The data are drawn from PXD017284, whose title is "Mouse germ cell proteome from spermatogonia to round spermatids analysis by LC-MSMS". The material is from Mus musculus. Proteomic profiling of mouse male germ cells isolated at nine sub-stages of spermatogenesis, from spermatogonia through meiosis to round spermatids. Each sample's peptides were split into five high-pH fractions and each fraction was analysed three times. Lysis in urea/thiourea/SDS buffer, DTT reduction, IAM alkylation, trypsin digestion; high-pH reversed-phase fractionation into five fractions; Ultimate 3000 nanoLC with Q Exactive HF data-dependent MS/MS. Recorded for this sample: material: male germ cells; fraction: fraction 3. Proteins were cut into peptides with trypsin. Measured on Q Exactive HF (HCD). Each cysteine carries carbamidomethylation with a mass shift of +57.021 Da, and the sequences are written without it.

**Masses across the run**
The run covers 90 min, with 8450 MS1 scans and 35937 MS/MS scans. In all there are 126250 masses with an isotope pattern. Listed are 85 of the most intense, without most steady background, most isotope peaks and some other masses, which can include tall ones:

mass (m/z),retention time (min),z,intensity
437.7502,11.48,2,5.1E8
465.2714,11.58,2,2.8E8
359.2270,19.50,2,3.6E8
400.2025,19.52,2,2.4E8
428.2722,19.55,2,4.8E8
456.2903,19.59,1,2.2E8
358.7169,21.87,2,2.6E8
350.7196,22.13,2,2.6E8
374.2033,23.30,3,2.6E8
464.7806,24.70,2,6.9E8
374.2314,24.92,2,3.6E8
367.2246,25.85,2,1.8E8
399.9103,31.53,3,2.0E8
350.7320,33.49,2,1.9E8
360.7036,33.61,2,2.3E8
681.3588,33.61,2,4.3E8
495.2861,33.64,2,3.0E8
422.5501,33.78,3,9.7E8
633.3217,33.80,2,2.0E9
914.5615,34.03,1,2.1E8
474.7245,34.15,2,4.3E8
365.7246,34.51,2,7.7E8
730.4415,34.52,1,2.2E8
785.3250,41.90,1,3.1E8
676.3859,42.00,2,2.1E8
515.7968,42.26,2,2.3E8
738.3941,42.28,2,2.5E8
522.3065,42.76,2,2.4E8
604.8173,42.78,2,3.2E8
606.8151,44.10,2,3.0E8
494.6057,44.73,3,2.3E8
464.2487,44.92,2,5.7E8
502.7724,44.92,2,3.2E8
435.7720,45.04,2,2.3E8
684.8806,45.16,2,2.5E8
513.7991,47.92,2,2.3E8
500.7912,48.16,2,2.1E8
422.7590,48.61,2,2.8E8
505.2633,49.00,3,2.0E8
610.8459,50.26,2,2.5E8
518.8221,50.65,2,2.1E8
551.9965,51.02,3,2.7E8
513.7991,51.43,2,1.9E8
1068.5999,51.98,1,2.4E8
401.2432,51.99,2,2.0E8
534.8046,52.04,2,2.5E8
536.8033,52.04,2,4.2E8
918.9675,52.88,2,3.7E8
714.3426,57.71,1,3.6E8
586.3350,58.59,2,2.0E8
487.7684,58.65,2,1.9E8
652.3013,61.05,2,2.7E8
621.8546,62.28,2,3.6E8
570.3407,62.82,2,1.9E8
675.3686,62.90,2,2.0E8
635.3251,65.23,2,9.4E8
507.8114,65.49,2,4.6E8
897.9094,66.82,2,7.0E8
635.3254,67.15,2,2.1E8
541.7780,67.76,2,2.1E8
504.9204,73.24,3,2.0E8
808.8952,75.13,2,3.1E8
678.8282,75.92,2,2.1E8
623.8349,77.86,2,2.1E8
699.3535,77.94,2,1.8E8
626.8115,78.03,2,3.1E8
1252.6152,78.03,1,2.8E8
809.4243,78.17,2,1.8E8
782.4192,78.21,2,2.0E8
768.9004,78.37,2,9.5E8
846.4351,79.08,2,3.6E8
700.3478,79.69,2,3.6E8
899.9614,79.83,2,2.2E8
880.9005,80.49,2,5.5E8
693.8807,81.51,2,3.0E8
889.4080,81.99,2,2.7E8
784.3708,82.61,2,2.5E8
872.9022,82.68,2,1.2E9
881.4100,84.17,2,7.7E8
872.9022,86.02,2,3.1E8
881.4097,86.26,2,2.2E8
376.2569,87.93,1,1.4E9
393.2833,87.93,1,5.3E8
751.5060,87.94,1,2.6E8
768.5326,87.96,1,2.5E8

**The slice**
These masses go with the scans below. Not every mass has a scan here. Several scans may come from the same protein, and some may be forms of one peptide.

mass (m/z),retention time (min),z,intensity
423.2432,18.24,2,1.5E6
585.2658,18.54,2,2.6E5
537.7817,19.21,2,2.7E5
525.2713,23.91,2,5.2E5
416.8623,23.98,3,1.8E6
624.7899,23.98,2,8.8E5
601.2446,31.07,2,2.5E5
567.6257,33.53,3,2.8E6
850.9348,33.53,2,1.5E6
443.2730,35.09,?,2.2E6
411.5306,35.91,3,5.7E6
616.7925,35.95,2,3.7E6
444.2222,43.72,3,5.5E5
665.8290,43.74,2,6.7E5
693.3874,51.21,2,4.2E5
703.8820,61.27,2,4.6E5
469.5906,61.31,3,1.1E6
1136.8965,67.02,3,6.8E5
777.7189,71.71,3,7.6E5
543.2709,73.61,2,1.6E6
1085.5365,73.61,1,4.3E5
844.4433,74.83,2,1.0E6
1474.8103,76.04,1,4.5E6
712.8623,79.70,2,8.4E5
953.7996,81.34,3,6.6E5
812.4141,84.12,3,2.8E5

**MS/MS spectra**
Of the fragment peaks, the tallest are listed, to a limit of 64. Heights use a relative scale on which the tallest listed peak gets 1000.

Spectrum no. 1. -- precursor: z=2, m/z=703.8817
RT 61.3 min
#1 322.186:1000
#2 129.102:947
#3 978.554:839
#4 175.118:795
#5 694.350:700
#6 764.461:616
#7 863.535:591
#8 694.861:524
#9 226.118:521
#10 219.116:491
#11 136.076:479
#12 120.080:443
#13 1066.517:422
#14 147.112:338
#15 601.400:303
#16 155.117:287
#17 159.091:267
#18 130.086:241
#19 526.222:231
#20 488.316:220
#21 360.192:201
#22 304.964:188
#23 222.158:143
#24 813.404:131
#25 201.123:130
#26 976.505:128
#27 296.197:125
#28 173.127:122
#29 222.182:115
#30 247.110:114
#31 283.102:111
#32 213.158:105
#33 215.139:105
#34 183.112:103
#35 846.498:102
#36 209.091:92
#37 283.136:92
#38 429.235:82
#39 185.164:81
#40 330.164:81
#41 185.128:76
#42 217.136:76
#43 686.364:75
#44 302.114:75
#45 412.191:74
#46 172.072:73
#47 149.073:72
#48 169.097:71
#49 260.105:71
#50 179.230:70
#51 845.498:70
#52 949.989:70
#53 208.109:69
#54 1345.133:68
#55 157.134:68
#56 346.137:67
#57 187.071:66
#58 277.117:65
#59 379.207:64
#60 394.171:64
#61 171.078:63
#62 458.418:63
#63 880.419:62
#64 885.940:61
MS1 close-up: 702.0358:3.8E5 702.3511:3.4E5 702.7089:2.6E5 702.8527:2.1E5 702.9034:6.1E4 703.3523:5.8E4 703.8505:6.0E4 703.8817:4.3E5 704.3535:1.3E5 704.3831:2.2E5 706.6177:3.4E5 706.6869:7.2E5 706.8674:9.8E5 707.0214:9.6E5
Best hit: EGNKDVYLSLLR (0.99)
From: Vam6/Vps39-like protein (Vps39, Q8R5L3)
Annotation: 175.118 is y1, 488.316 is y4, 601.400 is y5, 764.461 is y6, 863.535 is y7, 978.554 is y8, 187.071 is b2, 846.498 is y7-NH3, 283.102 is b3-H2O, 526.222 is b5-H2O, 136.076 is imm Y

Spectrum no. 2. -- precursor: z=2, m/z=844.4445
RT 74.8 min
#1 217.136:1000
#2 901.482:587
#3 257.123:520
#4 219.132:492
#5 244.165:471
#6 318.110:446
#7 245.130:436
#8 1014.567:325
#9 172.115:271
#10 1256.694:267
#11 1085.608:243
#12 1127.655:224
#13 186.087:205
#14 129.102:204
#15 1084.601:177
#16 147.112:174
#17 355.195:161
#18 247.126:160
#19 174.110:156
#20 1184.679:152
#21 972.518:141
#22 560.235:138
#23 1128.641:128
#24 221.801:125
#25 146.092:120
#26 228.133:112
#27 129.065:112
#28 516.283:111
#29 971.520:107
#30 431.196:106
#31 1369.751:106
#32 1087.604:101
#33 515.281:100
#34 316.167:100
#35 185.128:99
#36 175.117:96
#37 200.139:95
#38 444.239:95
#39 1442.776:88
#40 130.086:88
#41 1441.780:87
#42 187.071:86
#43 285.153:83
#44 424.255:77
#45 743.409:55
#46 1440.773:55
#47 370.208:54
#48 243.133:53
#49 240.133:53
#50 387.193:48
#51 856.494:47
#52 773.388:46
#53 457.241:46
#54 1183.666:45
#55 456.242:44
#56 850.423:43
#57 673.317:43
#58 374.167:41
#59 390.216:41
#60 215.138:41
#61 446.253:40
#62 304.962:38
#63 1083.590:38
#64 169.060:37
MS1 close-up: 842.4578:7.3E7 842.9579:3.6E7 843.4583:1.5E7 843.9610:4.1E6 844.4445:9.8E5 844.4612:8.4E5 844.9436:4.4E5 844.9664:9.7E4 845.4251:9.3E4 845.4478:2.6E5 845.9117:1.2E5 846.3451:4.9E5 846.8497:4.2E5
Best hit: ADMIELLGPRPFAEK at M+1 (0.98)
From: Mitochondrial inner membrane m-AAA protease component AFG3L1 (Afg3l1, Q920A7)
Annotation: 147.112 is y1, 901.482 is y8, 1014.567 is y9, 1127.655 is y10, 1256.694 is y11, 187.071 is b2, 318.110 is b3, 431.196 is b4, 560.235 is b5, 673.317 is b6, 129.102 is y1-H2O, 130.086 is y1-NH3, 169.060 is b2-H2O

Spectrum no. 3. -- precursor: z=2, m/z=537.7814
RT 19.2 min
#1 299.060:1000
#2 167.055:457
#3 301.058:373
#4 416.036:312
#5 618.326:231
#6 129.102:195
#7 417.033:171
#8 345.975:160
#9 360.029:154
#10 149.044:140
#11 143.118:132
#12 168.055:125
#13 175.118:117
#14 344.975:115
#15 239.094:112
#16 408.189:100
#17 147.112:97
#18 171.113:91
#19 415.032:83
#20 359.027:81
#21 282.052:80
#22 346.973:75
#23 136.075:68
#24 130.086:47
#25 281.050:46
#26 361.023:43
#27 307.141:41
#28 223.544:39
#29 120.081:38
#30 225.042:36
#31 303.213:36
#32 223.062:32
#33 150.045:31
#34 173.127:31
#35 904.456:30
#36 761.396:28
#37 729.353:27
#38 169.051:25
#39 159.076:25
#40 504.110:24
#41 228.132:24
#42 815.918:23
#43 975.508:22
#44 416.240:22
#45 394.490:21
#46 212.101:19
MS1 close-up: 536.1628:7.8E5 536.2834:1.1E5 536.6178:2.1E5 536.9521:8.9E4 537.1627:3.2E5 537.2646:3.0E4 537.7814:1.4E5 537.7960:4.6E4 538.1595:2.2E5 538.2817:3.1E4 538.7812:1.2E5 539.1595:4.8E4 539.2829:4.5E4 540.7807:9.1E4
Best hit: VAGTQPITCK (0.99)
From: Myosin light chain kinase, smooth muscle (Mylk, Q6PDN3)
Annotation: 147.112 is y1, 307.141 is y2, 408.189 is y3, 618.326 is y5, 904.456 is y8, 171.113 is b2, 228.132 is b3, 129.102 is y1-H2O, 130.086 is y1-NH3, 729.353 is y6-NH3, 143.118 is a2

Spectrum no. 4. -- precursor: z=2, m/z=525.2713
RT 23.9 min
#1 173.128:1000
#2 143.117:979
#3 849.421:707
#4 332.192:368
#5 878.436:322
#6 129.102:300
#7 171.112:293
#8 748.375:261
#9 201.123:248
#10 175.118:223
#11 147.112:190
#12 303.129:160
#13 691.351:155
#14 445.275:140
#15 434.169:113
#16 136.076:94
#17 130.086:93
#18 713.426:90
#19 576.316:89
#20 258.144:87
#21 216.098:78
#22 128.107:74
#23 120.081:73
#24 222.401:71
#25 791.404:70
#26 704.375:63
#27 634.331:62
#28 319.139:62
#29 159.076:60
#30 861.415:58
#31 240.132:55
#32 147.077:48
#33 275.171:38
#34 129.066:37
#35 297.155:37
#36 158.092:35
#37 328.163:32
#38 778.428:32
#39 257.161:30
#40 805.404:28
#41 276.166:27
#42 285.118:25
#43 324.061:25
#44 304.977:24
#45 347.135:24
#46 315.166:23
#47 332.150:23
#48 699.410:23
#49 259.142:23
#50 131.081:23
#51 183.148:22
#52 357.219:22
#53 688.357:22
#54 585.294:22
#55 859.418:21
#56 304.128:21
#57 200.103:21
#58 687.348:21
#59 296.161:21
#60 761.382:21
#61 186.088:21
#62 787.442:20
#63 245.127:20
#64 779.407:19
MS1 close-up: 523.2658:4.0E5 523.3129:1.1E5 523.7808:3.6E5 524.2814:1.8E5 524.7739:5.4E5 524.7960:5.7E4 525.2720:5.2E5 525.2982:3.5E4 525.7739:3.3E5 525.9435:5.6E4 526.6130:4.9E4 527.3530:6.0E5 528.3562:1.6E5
Best hit: TVTGGGMAVTR (0.95)
From: Ubiquitin carboxyl-terminal hydrolase 37 (Usp37, Q8C0R0)
Annotation: 175.118 is y1, 276.166 is y2, 634.331 is y6, 691.351 is y7, 748.375 is y8, 849.421 is y9, 201.123 is b2, 158.092 is y1-NH3, 259.142 is y2-NH3, 357.219 is y3-H2O, 173.128 is a2, 216.098 is internal-TGG, 315.166 is internal-VTGG
Apparently also in the isolation window: AVSSQMIGQK (2+, m/z 524.78): 147.112 is y1, 171.112 is b2, 258.144 is b3, 275.171 is y2, 332.192 is y3, 445.275 is y4, 576.316 is y5, 704.375 is y6, 791.404 is y7, 878.436 is y8

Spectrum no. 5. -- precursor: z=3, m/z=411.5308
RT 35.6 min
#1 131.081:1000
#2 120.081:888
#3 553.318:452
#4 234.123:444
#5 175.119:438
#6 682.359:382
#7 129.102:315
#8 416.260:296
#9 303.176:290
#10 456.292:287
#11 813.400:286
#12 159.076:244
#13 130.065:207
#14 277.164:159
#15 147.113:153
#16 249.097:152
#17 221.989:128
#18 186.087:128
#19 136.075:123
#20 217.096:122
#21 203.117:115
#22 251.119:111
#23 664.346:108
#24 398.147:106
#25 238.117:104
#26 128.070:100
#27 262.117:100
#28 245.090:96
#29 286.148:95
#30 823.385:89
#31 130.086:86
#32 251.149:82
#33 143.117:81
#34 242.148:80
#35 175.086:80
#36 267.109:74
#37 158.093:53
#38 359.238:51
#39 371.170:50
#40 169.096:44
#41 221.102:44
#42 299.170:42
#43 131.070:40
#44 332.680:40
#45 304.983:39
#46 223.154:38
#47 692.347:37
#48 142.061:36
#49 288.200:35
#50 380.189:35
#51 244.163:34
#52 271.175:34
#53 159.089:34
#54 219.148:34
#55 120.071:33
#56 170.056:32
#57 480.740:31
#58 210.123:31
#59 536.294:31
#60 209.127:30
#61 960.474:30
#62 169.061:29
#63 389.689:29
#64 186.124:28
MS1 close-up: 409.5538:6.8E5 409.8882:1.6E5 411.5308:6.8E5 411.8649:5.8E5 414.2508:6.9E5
Best hit: SANFMEHIQR (0.99)
From: E3 ubiquitin-protein ligase RNF114 (Rnf114, Q9ET26)
Annotation: 175.119 is y1, 303.176 is y2, 416.260 is y3, 553.318 is y4, 277.164 is y4(2+), 682.359 is y5, 813.400 is y6, 960.474 is y7, 480.740 is y7(2+), 159.076 is b2, 158.093 is y1-NH3, 286.148 is y2-NH3, 536.294 is y4-NH3, 664.346 is y5-H2O, 332.680 is y5-H2O(2+), 131.081 is a2, 186.087 is internal-AN, 223.154 is internal-HI-CO, 234.123 is internal-NF-CO, 242.148 is internal-IQ, 249.097 is internal-EH-H2O, 251.149 is internal-HI, 262.117 is internal-NF, 267.109 is internal-EH, 380.189 is internal-EHI, 398.147 is internal-MEH, 120.081 is imm F

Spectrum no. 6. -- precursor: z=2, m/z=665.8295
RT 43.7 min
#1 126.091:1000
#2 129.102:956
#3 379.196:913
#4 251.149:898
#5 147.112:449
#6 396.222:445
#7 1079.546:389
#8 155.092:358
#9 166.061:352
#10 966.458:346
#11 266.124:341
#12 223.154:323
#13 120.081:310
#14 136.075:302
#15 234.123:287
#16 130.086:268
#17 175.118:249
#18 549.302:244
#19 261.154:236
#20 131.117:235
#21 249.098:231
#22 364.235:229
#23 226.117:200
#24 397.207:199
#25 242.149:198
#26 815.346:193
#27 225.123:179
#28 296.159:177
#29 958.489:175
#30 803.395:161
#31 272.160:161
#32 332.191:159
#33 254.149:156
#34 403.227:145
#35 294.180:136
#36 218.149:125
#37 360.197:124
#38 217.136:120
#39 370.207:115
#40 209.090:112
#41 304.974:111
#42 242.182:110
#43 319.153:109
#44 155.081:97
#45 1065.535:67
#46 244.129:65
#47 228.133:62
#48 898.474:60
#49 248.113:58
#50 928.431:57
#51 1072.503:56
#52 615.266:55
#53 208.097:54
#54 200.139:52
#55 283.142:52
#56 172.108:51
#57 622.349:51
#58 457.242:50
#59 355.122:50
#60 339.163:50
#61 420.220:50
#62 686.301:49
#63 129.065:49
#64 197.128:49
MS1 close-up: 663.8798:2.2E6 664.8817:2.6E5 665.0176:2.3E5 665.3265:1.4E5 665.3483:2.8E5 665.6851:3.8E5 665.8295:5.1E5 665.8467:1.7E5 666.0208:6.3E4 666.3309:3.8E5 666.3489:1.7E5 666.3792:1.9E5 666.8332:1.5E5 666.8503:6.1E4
Best hit: HQAFMAELAANK (0.99)
From: Spectrin beta chain (Sptbn2, Q68FG2)
Annotation: 147.112 is y1, 261.154 is y2, 332.191 is y3, 403.227 is y4, 1065.535 is y10, 266.124 is b2, 615.266 is b5, 686.301 is b6, 815.346 is b7, 928.431 is b8, 129.102 is y1-H2O, 130.086 is y1-NH3, 244.129 is y2-NH3, 248.113 is b2-H2O, 249.098 is b2-NH3, 319.153 is b3-H2O, 370.207 is internal-LAAN, 120.081 is imm F

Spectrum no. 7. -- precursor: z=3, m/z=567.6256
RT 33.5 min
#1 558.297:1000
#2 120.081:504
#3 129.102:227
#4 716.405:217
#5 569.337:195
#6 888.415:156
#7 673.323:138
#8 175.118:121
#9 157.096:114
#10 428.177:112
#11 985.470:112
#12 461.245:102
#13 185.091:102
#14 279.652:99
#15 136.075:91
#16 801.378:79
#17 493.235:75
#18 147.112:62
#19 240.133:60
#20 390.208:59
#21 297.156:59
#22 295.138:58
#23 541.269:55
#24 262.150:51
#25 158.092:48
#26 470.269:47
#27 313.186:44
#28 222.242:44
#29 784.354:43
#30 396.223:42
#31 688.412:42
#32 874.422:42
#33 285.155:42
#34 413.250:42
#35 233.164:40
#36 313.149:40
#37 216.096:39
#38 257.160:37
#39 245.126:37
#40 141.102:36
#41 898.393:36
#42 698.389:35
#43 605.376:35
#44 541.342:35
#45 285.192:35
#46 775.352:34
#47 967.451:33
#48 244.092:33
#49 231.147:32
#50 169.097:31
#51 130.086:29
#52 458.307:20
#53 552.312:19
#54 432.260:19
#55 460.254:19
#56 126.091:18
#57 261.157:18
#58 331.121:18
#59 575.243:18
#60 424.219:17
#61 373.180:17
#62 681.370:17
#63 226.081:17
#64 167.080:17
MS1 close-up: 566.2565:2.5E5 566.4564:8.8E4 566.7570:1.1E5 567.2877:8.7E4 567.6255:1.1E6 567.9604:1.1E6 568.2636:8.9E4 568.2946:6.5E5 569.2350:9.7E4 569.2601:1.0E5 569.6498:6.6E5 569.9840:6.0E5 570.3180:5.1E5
Best hit: KQGVGVFPSQDPAQSR (0.99)
From: a variant or close relative of Synergin gamma (Synrg, Q5SV85)
Annotation: 175.118 is y1, 262.150 is y2, 390.208 is y3, 461.245 is y4, 558.297 is y5, 279.652 is y5(2+), 673.323 is y6, 801.378 is y7, 888.415 is y8, 985.470 is y9, 493.235 is y9(2+), 257.160 is b2, 413.250 is b4, 470.269 is b5, 569.337 is b6, 716.405 is b7, 158.092 is y1-NH3, 245.126 is y2-NH3, 373.180 is y3-NH3, 541.269 is y5-NH3, 784.354 is y7-NH3, 967.451 is y9-H2O, 240.133 is b2-NH3, 120.081 is b2-H2O(2+), 297.156 is b3-NH3, 396.223 is b4-NH3, 552.312 is b6-NH3, 698.389 is b7-H2O, 541.342 is a6, 688.412 is a7, 129.102 is internal-GV-CO, 141.102 is internal-PA-CO, 157.096 is internal-GV, 167.080 is internal-PS-H2O, 169.097 is internal-PA, 185.091 is internal-PS, 216.096 is internal-SQ, 244.092 is internal-QD, 285.155 is internal-QGV, 295.138 is internal-PSQ-H2O, 313.149 is internal-PSQ, 313.186 is internal-GVGV, 331.121 is internal-SQD, 428.177 is internal-PSQD

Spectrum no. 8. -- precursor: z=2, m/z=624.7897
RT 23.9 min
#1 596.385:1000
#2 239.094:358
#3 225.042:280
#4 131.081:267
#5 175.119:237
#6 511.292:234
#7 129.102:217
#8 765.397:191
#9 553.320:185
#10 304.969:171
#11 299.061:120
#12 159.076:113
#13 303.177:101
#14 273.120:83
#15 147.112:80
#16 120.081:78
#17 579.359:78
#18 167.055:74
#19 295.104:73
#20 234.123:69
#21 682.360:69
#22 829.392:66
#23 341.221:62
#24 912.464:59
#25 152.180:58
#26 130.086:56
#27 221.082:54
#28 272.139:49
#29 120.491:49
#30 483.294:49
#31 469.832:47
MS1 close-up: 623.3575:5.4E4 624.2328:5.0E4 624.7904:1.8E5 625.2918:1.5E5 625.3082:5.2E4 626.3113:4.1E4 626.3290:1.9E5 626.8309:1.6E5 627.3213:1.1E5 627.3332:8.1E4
Relative to scan 5, this peptide measures about 15.99 Da heavier. Shared peaks include scan 5's b2, y1, y2, y4 and y5. Shifted by that mass: that scan's y6 to 829.392.
Best hit: SANFM[+15.9949]EHIQR (0.99)
From: E3 ubiquitin-protein ligase RNF114 (Rnf114, Q9ET26)
Annotation: 175.119 is y1, 303.177 is y2, 553.320 is y4, 682.360 is y5, 829.392 is y6, 159.076 is b2, 273.120 is b3, 765.397 is y6-CH4SO, 912.464 is y7-CH4SO, 131.081 is a2, 120.081 is imm F

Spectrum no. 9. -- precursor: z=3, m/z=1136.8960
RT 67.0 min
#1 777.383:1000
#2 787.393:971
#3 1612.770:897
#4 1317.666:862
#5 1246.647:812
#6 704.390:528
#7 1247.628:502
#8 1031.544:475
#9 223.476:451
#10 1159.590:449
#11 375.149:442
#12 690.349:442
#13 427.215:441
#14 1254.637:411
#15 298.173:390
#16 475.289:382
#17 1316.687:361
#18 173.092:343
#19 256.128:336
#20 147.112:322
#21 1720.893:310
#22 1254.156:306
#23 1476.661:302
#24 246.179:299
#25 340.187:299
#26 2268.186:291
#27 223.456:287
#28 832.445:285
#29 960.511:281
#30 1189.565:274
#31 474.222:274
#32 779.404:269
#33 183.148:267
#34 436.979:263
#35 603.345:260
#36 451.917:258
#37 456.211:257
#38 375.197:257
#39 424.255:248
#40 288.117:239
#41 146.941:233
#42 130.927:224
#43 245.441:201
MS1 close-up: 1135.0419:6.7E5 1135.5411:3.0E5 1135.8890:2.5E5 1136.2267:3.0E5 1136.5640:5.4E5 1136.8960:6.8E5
Best hit: TADSVSPLEPPTKDTFPSAFASGAAQQTQTQVK at M+3 (0.90)
From: Synergin gamma (Synrg, Q5SV85)
Annotation: 147.112 is y1, 246.179 is y2, 475.289 is y4, 603.345 is y5, 704.390 is y6, 832.445 is y7, 960.511 is y8, 1031.544 is y9, 1159.590 is y11, 1246.647 is y12, 1317.666 is y13, 173.092 is b2, 288.117 is b3, 375.149 is b4, 474.222 is b5, 456.211 is b5-H2O, 256.128 is internal-PSA, 298.173 is internal-SPL, 340.187 is internal-PLE, 424.255 is internal-PPTK, 427.215 is internal-SPLE

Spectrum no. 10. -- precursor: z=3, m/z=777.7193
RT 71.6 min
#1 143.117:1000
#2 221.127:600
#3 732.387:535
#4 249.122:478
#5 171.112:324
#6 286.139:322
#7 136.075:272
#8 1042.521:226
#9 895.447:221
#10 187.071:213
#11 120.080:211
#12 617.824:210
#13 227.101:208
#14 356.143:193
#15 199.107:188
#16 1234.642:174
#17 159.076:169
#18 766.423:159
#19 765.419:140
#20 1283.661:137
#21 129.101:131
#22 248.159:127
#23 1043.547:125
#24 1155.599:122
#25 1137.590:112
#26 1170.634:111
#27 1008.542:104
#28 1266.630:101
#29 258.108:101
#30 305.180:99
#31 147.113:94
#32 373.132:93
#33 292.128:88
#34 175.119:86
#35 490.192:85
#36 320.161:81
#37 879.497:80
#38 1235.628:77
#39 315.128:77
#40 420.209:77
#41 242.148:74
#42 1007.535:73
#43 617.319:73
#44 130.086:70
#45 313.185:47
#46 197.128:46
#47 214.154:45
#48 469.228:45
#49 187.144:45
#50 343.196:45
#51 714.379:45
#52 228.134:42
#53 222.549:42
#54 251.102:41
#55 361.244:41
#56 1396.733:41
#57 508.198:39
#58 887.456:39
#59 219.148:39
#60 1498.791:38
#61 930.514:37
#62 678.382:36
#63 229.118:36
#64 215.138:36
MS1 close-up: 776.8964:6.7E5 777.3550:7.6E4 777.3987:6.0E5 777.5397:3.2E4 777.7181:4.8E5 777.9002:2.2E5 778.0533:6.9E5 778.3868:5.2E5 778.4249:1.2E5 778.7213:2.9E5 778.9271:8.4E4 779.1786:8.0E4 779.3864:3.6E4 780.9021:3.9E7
Best hit: GIDAADYQTIQIFYPSKDGTK (0.99)
From: Prolyl endopeptidase (Prep, Q9QUR6)
Annotation: 147.113 is y1, 248.159 is y2, 305.180 is y3, 420.209 is y4, 732.387 is y7, 895.447 is y8, 1042.521 is y9, 1155.599 is y10, 1283.661 is y11, 1396.733 is y12, 171.112 is b2, 286.139 is b3, 129.101 is y1-H2O, 130.086 is y1-NH3, 617.319 is y6-H2O, 714.379 is y7-H2O, 1266.630 is y11-NH3, 143.117 is a2, 159.076 is internal-GT, 187.071 is internal-DA, 187.144 is internal-TI-CO, 197.128 is internal-TI-H2O, 214.154 is internal-IQ-CO, 215.138 is internal-TI, 229.118 is internal-ID, 242.148 is internal-IQ, 258.108 is internal-DAA, 292.128 is internal-YQ, 313.185 is internal-PSK, 343.196 is internal-QTI, 373.132 is internal-DAAD, 120.080 is imm F, 136.075 is imm Y
Apparently also in the isolation window: TFAPEEISAM[+15.9949]VLTK (2+, m/z 776.90): 249.122 is b2, 320.161 is b3, 361.244 is y3, 678.382 is y6, 765.419 is y7, 1007.535 is y9

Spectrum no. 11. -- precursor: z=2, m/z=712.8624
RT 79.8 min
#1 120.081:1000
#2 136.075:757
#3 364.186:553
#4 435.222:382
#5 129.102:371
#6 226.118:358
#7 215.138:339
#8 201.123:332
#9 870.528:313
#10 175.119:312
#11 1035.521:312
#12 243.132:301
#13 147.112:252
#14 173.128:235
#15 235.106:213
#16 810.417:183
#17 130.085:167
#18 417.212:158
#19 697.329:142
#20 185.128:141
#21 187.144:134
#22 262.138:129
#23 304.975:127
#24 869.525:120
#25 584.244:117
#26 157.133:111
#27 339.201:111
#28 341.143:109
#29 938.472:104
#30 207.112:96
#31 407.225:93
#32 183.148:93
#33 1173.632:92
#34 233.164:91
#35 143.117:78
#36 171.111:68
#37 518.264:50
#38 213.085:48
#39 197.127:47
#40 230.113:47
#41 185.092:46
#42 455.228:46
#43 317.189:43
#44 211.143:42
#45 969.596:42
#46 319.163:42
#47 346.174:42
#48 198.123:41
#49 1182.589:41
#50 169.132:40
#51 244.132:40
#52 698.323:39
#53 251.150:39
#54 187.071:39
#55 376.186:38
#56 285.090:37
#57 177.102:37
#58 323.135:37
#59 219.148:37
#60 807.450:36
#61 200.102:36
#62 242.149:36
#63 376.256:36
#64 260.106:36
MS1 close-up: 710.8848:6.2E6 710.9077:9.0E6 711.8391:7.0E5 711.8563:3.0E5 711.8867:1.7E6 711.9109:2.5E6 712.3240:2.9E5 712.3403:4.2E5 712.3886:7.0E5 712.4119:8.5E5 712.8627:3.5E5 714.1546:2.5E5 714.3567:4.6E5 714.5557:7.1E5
Best hit: LEFPQIIYMDR (0.99)
From: Ubiquitin carboxyl-terminal hydrolase 28 (Usp28, Q5I043)
Annotation: 175.119 is y1, 584.244 is y4, 697.329 is y5, 810.417 is y6, 938.472 is y7, 1035.521 is y8, 518.264 is y8(2+), 1182.589 is y9, 243.132 is b2, 215.138 is a2, 339.201 is internal-PQI, 120.081 is imm F, 136.075 is imm Y

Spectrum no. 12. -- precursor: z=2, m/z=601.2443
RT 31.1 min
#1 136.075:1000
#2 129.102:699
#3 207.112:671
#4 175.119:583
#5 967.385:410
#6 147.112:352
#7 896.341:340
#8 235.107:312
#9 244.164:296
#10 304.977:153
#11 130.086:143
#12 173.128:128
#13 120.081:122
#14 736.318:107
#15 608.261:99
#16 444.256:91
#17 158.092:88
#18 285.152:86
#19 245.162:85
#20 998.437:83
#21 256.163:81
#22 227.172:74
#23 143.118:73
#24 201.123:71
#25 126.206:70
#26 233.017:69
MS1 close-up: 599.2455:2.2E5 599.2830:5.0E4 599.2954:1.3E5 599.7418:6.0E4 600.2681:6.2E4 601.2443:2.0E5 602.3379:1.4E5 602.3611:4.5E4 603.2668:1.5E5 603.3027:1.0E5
Best hit: AYACQCSWR (0.99)
From: Cilia- and flagella-associated protein 418 (Cfap418, Q3UJP5)
Annotation: 175.119 is y1, 608.261 is y4, 736.318 is y5, 896.341 is y6, 967.385 is y7, 235.107 is b2, 158.092 is y1-NH3, 207.112 is a2, 136.075 is imm Y

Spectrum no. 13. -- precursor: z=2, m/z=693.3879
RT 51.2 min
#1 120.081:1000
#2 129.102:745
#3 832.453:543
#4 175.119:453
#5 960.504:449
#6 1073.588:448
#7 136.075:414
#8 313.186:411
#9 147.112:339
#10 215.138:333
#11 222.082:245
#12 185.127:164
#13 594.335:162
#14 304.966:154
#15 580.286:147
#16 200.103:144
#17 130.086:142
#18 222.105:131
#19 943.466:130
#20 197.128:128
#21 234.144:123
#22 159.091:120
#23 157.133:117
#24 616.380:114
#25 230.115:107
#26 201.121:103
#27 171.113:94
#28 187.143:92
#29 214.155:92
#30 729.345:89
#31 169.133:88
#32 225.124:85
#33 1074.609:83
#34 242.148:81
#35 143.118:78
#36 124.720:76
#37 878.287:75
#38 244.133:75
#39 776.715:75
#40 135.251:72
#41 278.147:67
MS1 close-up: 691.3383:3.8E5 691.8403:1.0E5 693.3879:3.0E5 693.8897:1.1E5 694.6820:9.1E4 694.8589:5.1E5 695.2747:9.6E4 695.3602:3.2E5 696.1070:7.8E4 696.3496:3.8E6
Best hit: LAQLQSENTLLR (0.99)
From: Ankyrin repeat domain 26 (Ankrd26, D3Z482)
Annotation: 175.119 is y1, 616.380 is y5, 832.453 is y7, 960.504 is y8, 1073.588 is y9, 185.127 is b2, 313.186 is b3, 943.466 is y8-NH3, 157.133 is a2

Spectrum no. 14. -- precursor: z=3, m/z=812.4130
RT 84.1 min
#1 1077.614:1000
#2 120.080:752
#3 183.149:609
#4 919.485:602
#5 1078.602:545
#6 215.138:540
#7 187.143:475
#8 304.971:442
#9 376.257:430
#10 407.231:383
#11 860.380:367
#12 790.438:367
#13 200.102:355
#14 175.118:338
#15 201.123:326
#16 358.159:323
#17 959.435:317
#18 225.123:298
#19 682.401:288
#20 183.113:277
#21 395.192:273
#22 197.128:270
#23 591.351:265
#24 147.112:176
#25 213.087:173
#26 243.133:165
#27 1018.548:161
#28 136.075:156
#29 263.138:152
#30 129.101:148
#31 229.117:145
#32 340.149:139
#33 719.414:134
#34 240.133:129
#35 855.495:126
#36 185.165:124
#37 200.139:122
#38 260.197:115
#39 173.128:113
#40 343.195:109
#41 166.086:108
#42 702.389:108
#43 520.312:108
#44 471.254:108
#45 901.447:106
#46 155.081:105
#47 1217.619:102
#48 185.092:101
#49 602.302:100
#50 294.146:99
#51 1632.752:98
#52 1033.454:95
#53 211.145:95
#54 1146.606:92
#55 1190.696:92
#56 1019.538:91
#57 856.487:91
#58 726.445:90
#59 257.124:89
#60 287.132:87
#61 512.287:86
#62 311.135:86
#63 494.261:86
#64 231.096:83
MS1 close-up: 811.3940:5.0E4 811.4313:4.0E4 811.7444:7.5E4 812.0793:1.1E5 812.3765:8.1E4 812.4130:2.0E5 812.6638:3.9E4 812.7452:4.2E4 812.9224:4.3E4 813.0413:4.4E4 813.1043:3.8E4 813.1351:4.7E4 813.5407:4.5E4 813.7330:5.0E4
Best hit: TLQQMEEVLGSAQVEAQALM[+15.9949]LK at M+2 (0.99)
From: Tetratricopeptide repeat protein 5 (Ttc5, Q99LG4)
Annotation: 147.112 is y1, 260.197 is y2, 407.231 is y3, 520.312 is y4, 591.351 is y5, 719.414 is y6, 790.438 is y7, 919.485 is y8, 1018.548 is y9, 1146.606 is y10, 215.138 is b2, 343.195 is b3, 471.254 is b4, 602.302 is b5, 860.380 is b7, 959.435 is b8, 129.101 is y1-H2O, 702.389 is y6-NH3, 726.445 is y7-CH4SO, 197.128 is b2-H2O, 187.143 is a2, 287.132 is internal-SAQ, 340.149 is internal-EEV-H2O, 358.159 is internal-EEV

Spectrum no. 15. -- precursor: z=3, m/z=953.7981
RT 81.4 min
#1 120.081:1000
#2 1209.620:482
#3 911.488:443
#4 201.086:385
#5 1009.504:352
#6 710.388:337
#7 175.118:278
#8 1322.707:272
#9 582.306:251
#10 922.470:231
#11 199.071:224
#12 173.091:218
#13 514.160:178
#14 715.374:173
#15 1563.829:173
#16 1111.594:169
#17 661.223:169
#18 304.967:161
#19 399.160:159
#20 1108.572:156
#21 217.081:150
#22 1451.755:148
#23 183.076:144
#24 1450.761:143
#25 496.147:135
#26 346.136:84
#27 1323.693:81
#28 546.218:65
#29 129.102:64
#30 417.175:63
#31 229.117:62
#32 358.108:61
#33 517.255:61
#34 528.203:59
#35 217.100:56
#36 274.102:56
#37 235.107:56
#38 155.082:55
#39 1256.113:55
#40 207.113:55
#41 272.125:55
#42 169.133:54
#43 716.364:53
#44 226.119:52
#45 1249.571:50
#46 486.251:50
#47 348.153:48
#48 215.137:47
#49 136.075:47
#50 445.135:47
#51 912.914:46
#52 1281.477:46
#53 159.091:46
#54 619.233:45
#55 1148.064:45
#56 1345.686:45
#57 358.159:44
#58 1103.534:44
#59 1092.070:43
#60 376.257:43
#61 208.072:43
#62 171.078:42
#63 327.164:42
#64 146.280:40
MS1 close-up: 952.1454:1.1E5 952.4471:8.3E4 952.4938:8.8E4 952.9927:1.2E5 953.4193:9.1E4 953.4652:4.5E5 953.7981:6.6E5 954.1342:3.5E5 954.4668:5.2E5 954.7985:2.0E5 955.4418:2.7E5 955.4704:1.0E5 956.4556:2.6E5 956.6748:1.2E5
Best hit: EAFSELDMTGDVLQITVSPDKPYFR at M+1 (0.99)
From: Cell cycle checkpoint protein RAD1 (Rad1, Q9QWZ1)
Annotation: 175.118 is y1, 582.306 is y4, 710.388 is y5, 922.470 is y7, 1009.504 is y8, 1108.572 is y9, 1209.620 is y10, 1322.707 is y11, 1450.761 is y12, 1563.829 is y13, 1256.113 is y22(2+), 201.086 is b2, 348.153 is b3, 183.076 is b2-H2O, 417.175 is b4-H2O, 546.218 is b5-H2O, 173.091 is a2, 199.071 is internal-SE-H2O, 207.113 is internal-FS-CO, 215.137 is internal-IT, 217.081 is internal-SE, 229.117 is internal-LD, 235.107 is internal-FS, 272.125 is internal-GDV, 274.102 is internal-TGD, 358.159 is internal-ELD, 120.081 is imm F, 136.075 is imm Y, 1451.755 is y12 iso1

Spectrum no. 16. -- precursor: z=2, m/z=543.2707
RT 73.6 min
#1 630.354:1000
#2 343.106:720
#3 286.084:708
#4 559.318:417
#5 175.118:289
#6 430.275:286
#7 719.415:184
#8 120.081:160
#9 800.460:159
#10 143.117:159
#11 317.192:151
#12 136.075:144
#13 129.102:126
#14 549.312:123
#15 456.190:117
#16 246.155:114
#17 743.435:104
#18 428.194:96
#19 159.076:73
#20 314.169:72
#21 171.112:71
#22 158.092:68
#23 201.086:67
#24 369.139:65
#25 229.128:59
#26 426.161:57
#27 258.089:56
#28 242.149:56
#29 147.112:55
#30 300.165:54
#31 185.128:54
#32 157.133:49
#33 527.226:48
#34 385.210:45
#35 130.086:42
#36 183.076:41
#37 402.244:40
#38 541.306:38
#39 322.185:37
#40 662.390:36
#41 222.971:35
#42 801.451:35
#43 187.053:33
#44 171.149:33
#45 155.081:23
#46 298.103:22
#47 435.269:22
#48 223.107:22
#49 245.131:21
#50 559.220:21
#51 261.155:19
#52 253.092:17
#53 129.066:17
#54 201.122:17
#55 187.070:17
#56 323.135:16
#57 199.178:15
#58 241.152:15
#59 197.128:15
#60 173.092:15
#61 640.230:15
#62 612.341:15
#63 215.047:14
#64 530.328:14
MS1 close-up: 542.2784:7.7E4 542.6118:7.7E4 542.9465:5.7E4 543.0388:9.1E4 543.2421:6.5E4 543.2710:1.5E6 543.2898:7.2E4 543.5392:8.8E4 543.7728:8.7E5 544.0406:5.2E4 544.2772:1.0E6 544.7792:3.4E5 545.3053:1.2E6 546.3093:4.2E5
Best hit: ENPWEAALR (0.90)
From: Dematin actin binding protein (Dmtn, A0A2I3BRR1)
Annotation: 175.118 is y1, 430.275 is y4, 559.318 is y5, 527.226 is b4, 158.092 is y1-NH3, 541.306 is y5-H2O, 323.135 is b3-H2O

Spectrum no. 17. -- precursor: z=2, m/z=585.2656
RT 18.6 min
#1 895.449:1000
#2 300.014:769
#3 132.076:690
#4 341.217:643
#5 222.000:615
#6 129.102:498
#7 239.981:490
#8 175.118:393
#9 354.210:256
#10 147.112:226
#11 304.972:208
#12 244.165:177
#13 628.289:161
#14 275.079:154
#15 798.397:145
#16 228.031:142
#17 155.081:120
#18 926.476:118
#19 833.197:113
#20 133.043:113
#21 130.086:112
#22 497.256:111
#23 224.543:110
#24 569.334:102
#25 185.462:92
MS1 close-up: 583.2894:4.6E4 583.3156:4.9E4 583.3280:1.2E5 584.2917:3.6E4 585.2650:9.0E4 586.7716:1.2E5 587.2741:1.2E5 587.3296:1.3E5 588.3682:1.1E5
Best hit: NCPGLMAHNR (0.95)
From: Synergin gamma (Synrg, Q5SV85)
Annotation: 175.118 is y1, 497.256 is y4, 628.289 is y5, 798.397 is y7, 895.449 is y8, 275.079 is b2, 133.043 is imm C(cam)

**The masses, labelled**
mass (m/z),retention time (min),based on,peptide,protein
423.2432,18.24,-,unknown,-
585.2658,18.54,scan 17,NCPGLMAHNR,Synrg
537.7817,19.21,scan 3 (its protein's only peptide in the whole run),VAGTQPITCK,Mylk (rests on one peptide)
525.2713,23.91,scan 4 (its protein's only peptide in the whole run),TVTGGGMAVTR,Usp37 (rests on one peptide)
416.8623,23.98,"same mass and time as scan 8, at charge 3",SANFM[+15.9949]EHIQR,Rnf114
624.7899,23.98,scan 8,SANFM[+15.9949]EHIQR,Rnf114
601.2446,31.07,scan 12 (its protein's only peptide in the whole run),AYACQCSWR,Cfap418 (rests on one peptide)
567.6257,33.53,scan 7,KQGVGVFPSQDPAQSR,a variant or close relative of Synrg
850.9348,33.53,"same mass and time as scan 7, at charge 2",KQGVGVFPSQDPAQSR,a variant or close relative of Synrg
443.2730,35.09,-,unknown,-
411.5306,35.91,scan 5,SANFMEHIQR,Rnf114
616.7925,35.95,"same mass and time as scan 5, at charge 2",SANFMEHIQR,Rnf114
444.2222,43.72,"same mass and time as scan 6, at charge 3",HQAFMAELAANK,Sptbn2
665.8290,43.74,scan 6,HQAFMAELAANK,Sptbn2
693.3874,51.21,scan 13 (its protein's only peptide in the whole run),LAQLQSENTLLR,Ankrd26 (rests on one peptide)
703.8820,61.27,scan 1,EGNKDVYLSLLR,Vps39
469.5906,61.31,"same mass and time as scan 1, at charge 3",EGNKDVYLSLLR,Vps39
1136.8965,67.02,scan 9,TADSVSPLEPPTKDTFPSAFASGAAQQTQTQVK at M+3,Synrg
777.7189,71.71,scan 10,GIDAADYQTIQIFYPSKDGTK,Prep
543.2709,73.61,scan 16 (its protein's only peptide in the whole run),ENPWEAALR,Dmtn (rests on one peptide)
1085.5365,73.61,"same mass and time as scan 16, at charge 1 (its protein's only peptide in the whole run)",ENPWEAALR,Dmtn (rests on one peptide)
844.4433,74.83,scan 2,ADMIELLGPRPFAEK at M+1,Afg3l1
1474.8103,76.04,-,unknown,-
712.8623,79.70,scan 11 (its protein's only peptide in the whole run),LEFPQIIYMDR,Usp28 (rests on one peptide)
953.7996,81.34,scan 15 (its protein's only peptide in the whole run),EAFSELDMTGDVLQITVSPDKPYFR at M+1,Rad1 (rests on one peptide)
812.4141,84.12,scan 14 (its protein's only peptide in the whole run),TLQQMEEVLGSAQVEAQALM[+15.9949]LK at M+2,Ttc5 (rests on one peptide)

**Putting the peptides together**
- Scans 7, 9 and 17: 3 peptides of Synergin gamma (Synrg, Q5SV85) or of its close relatives.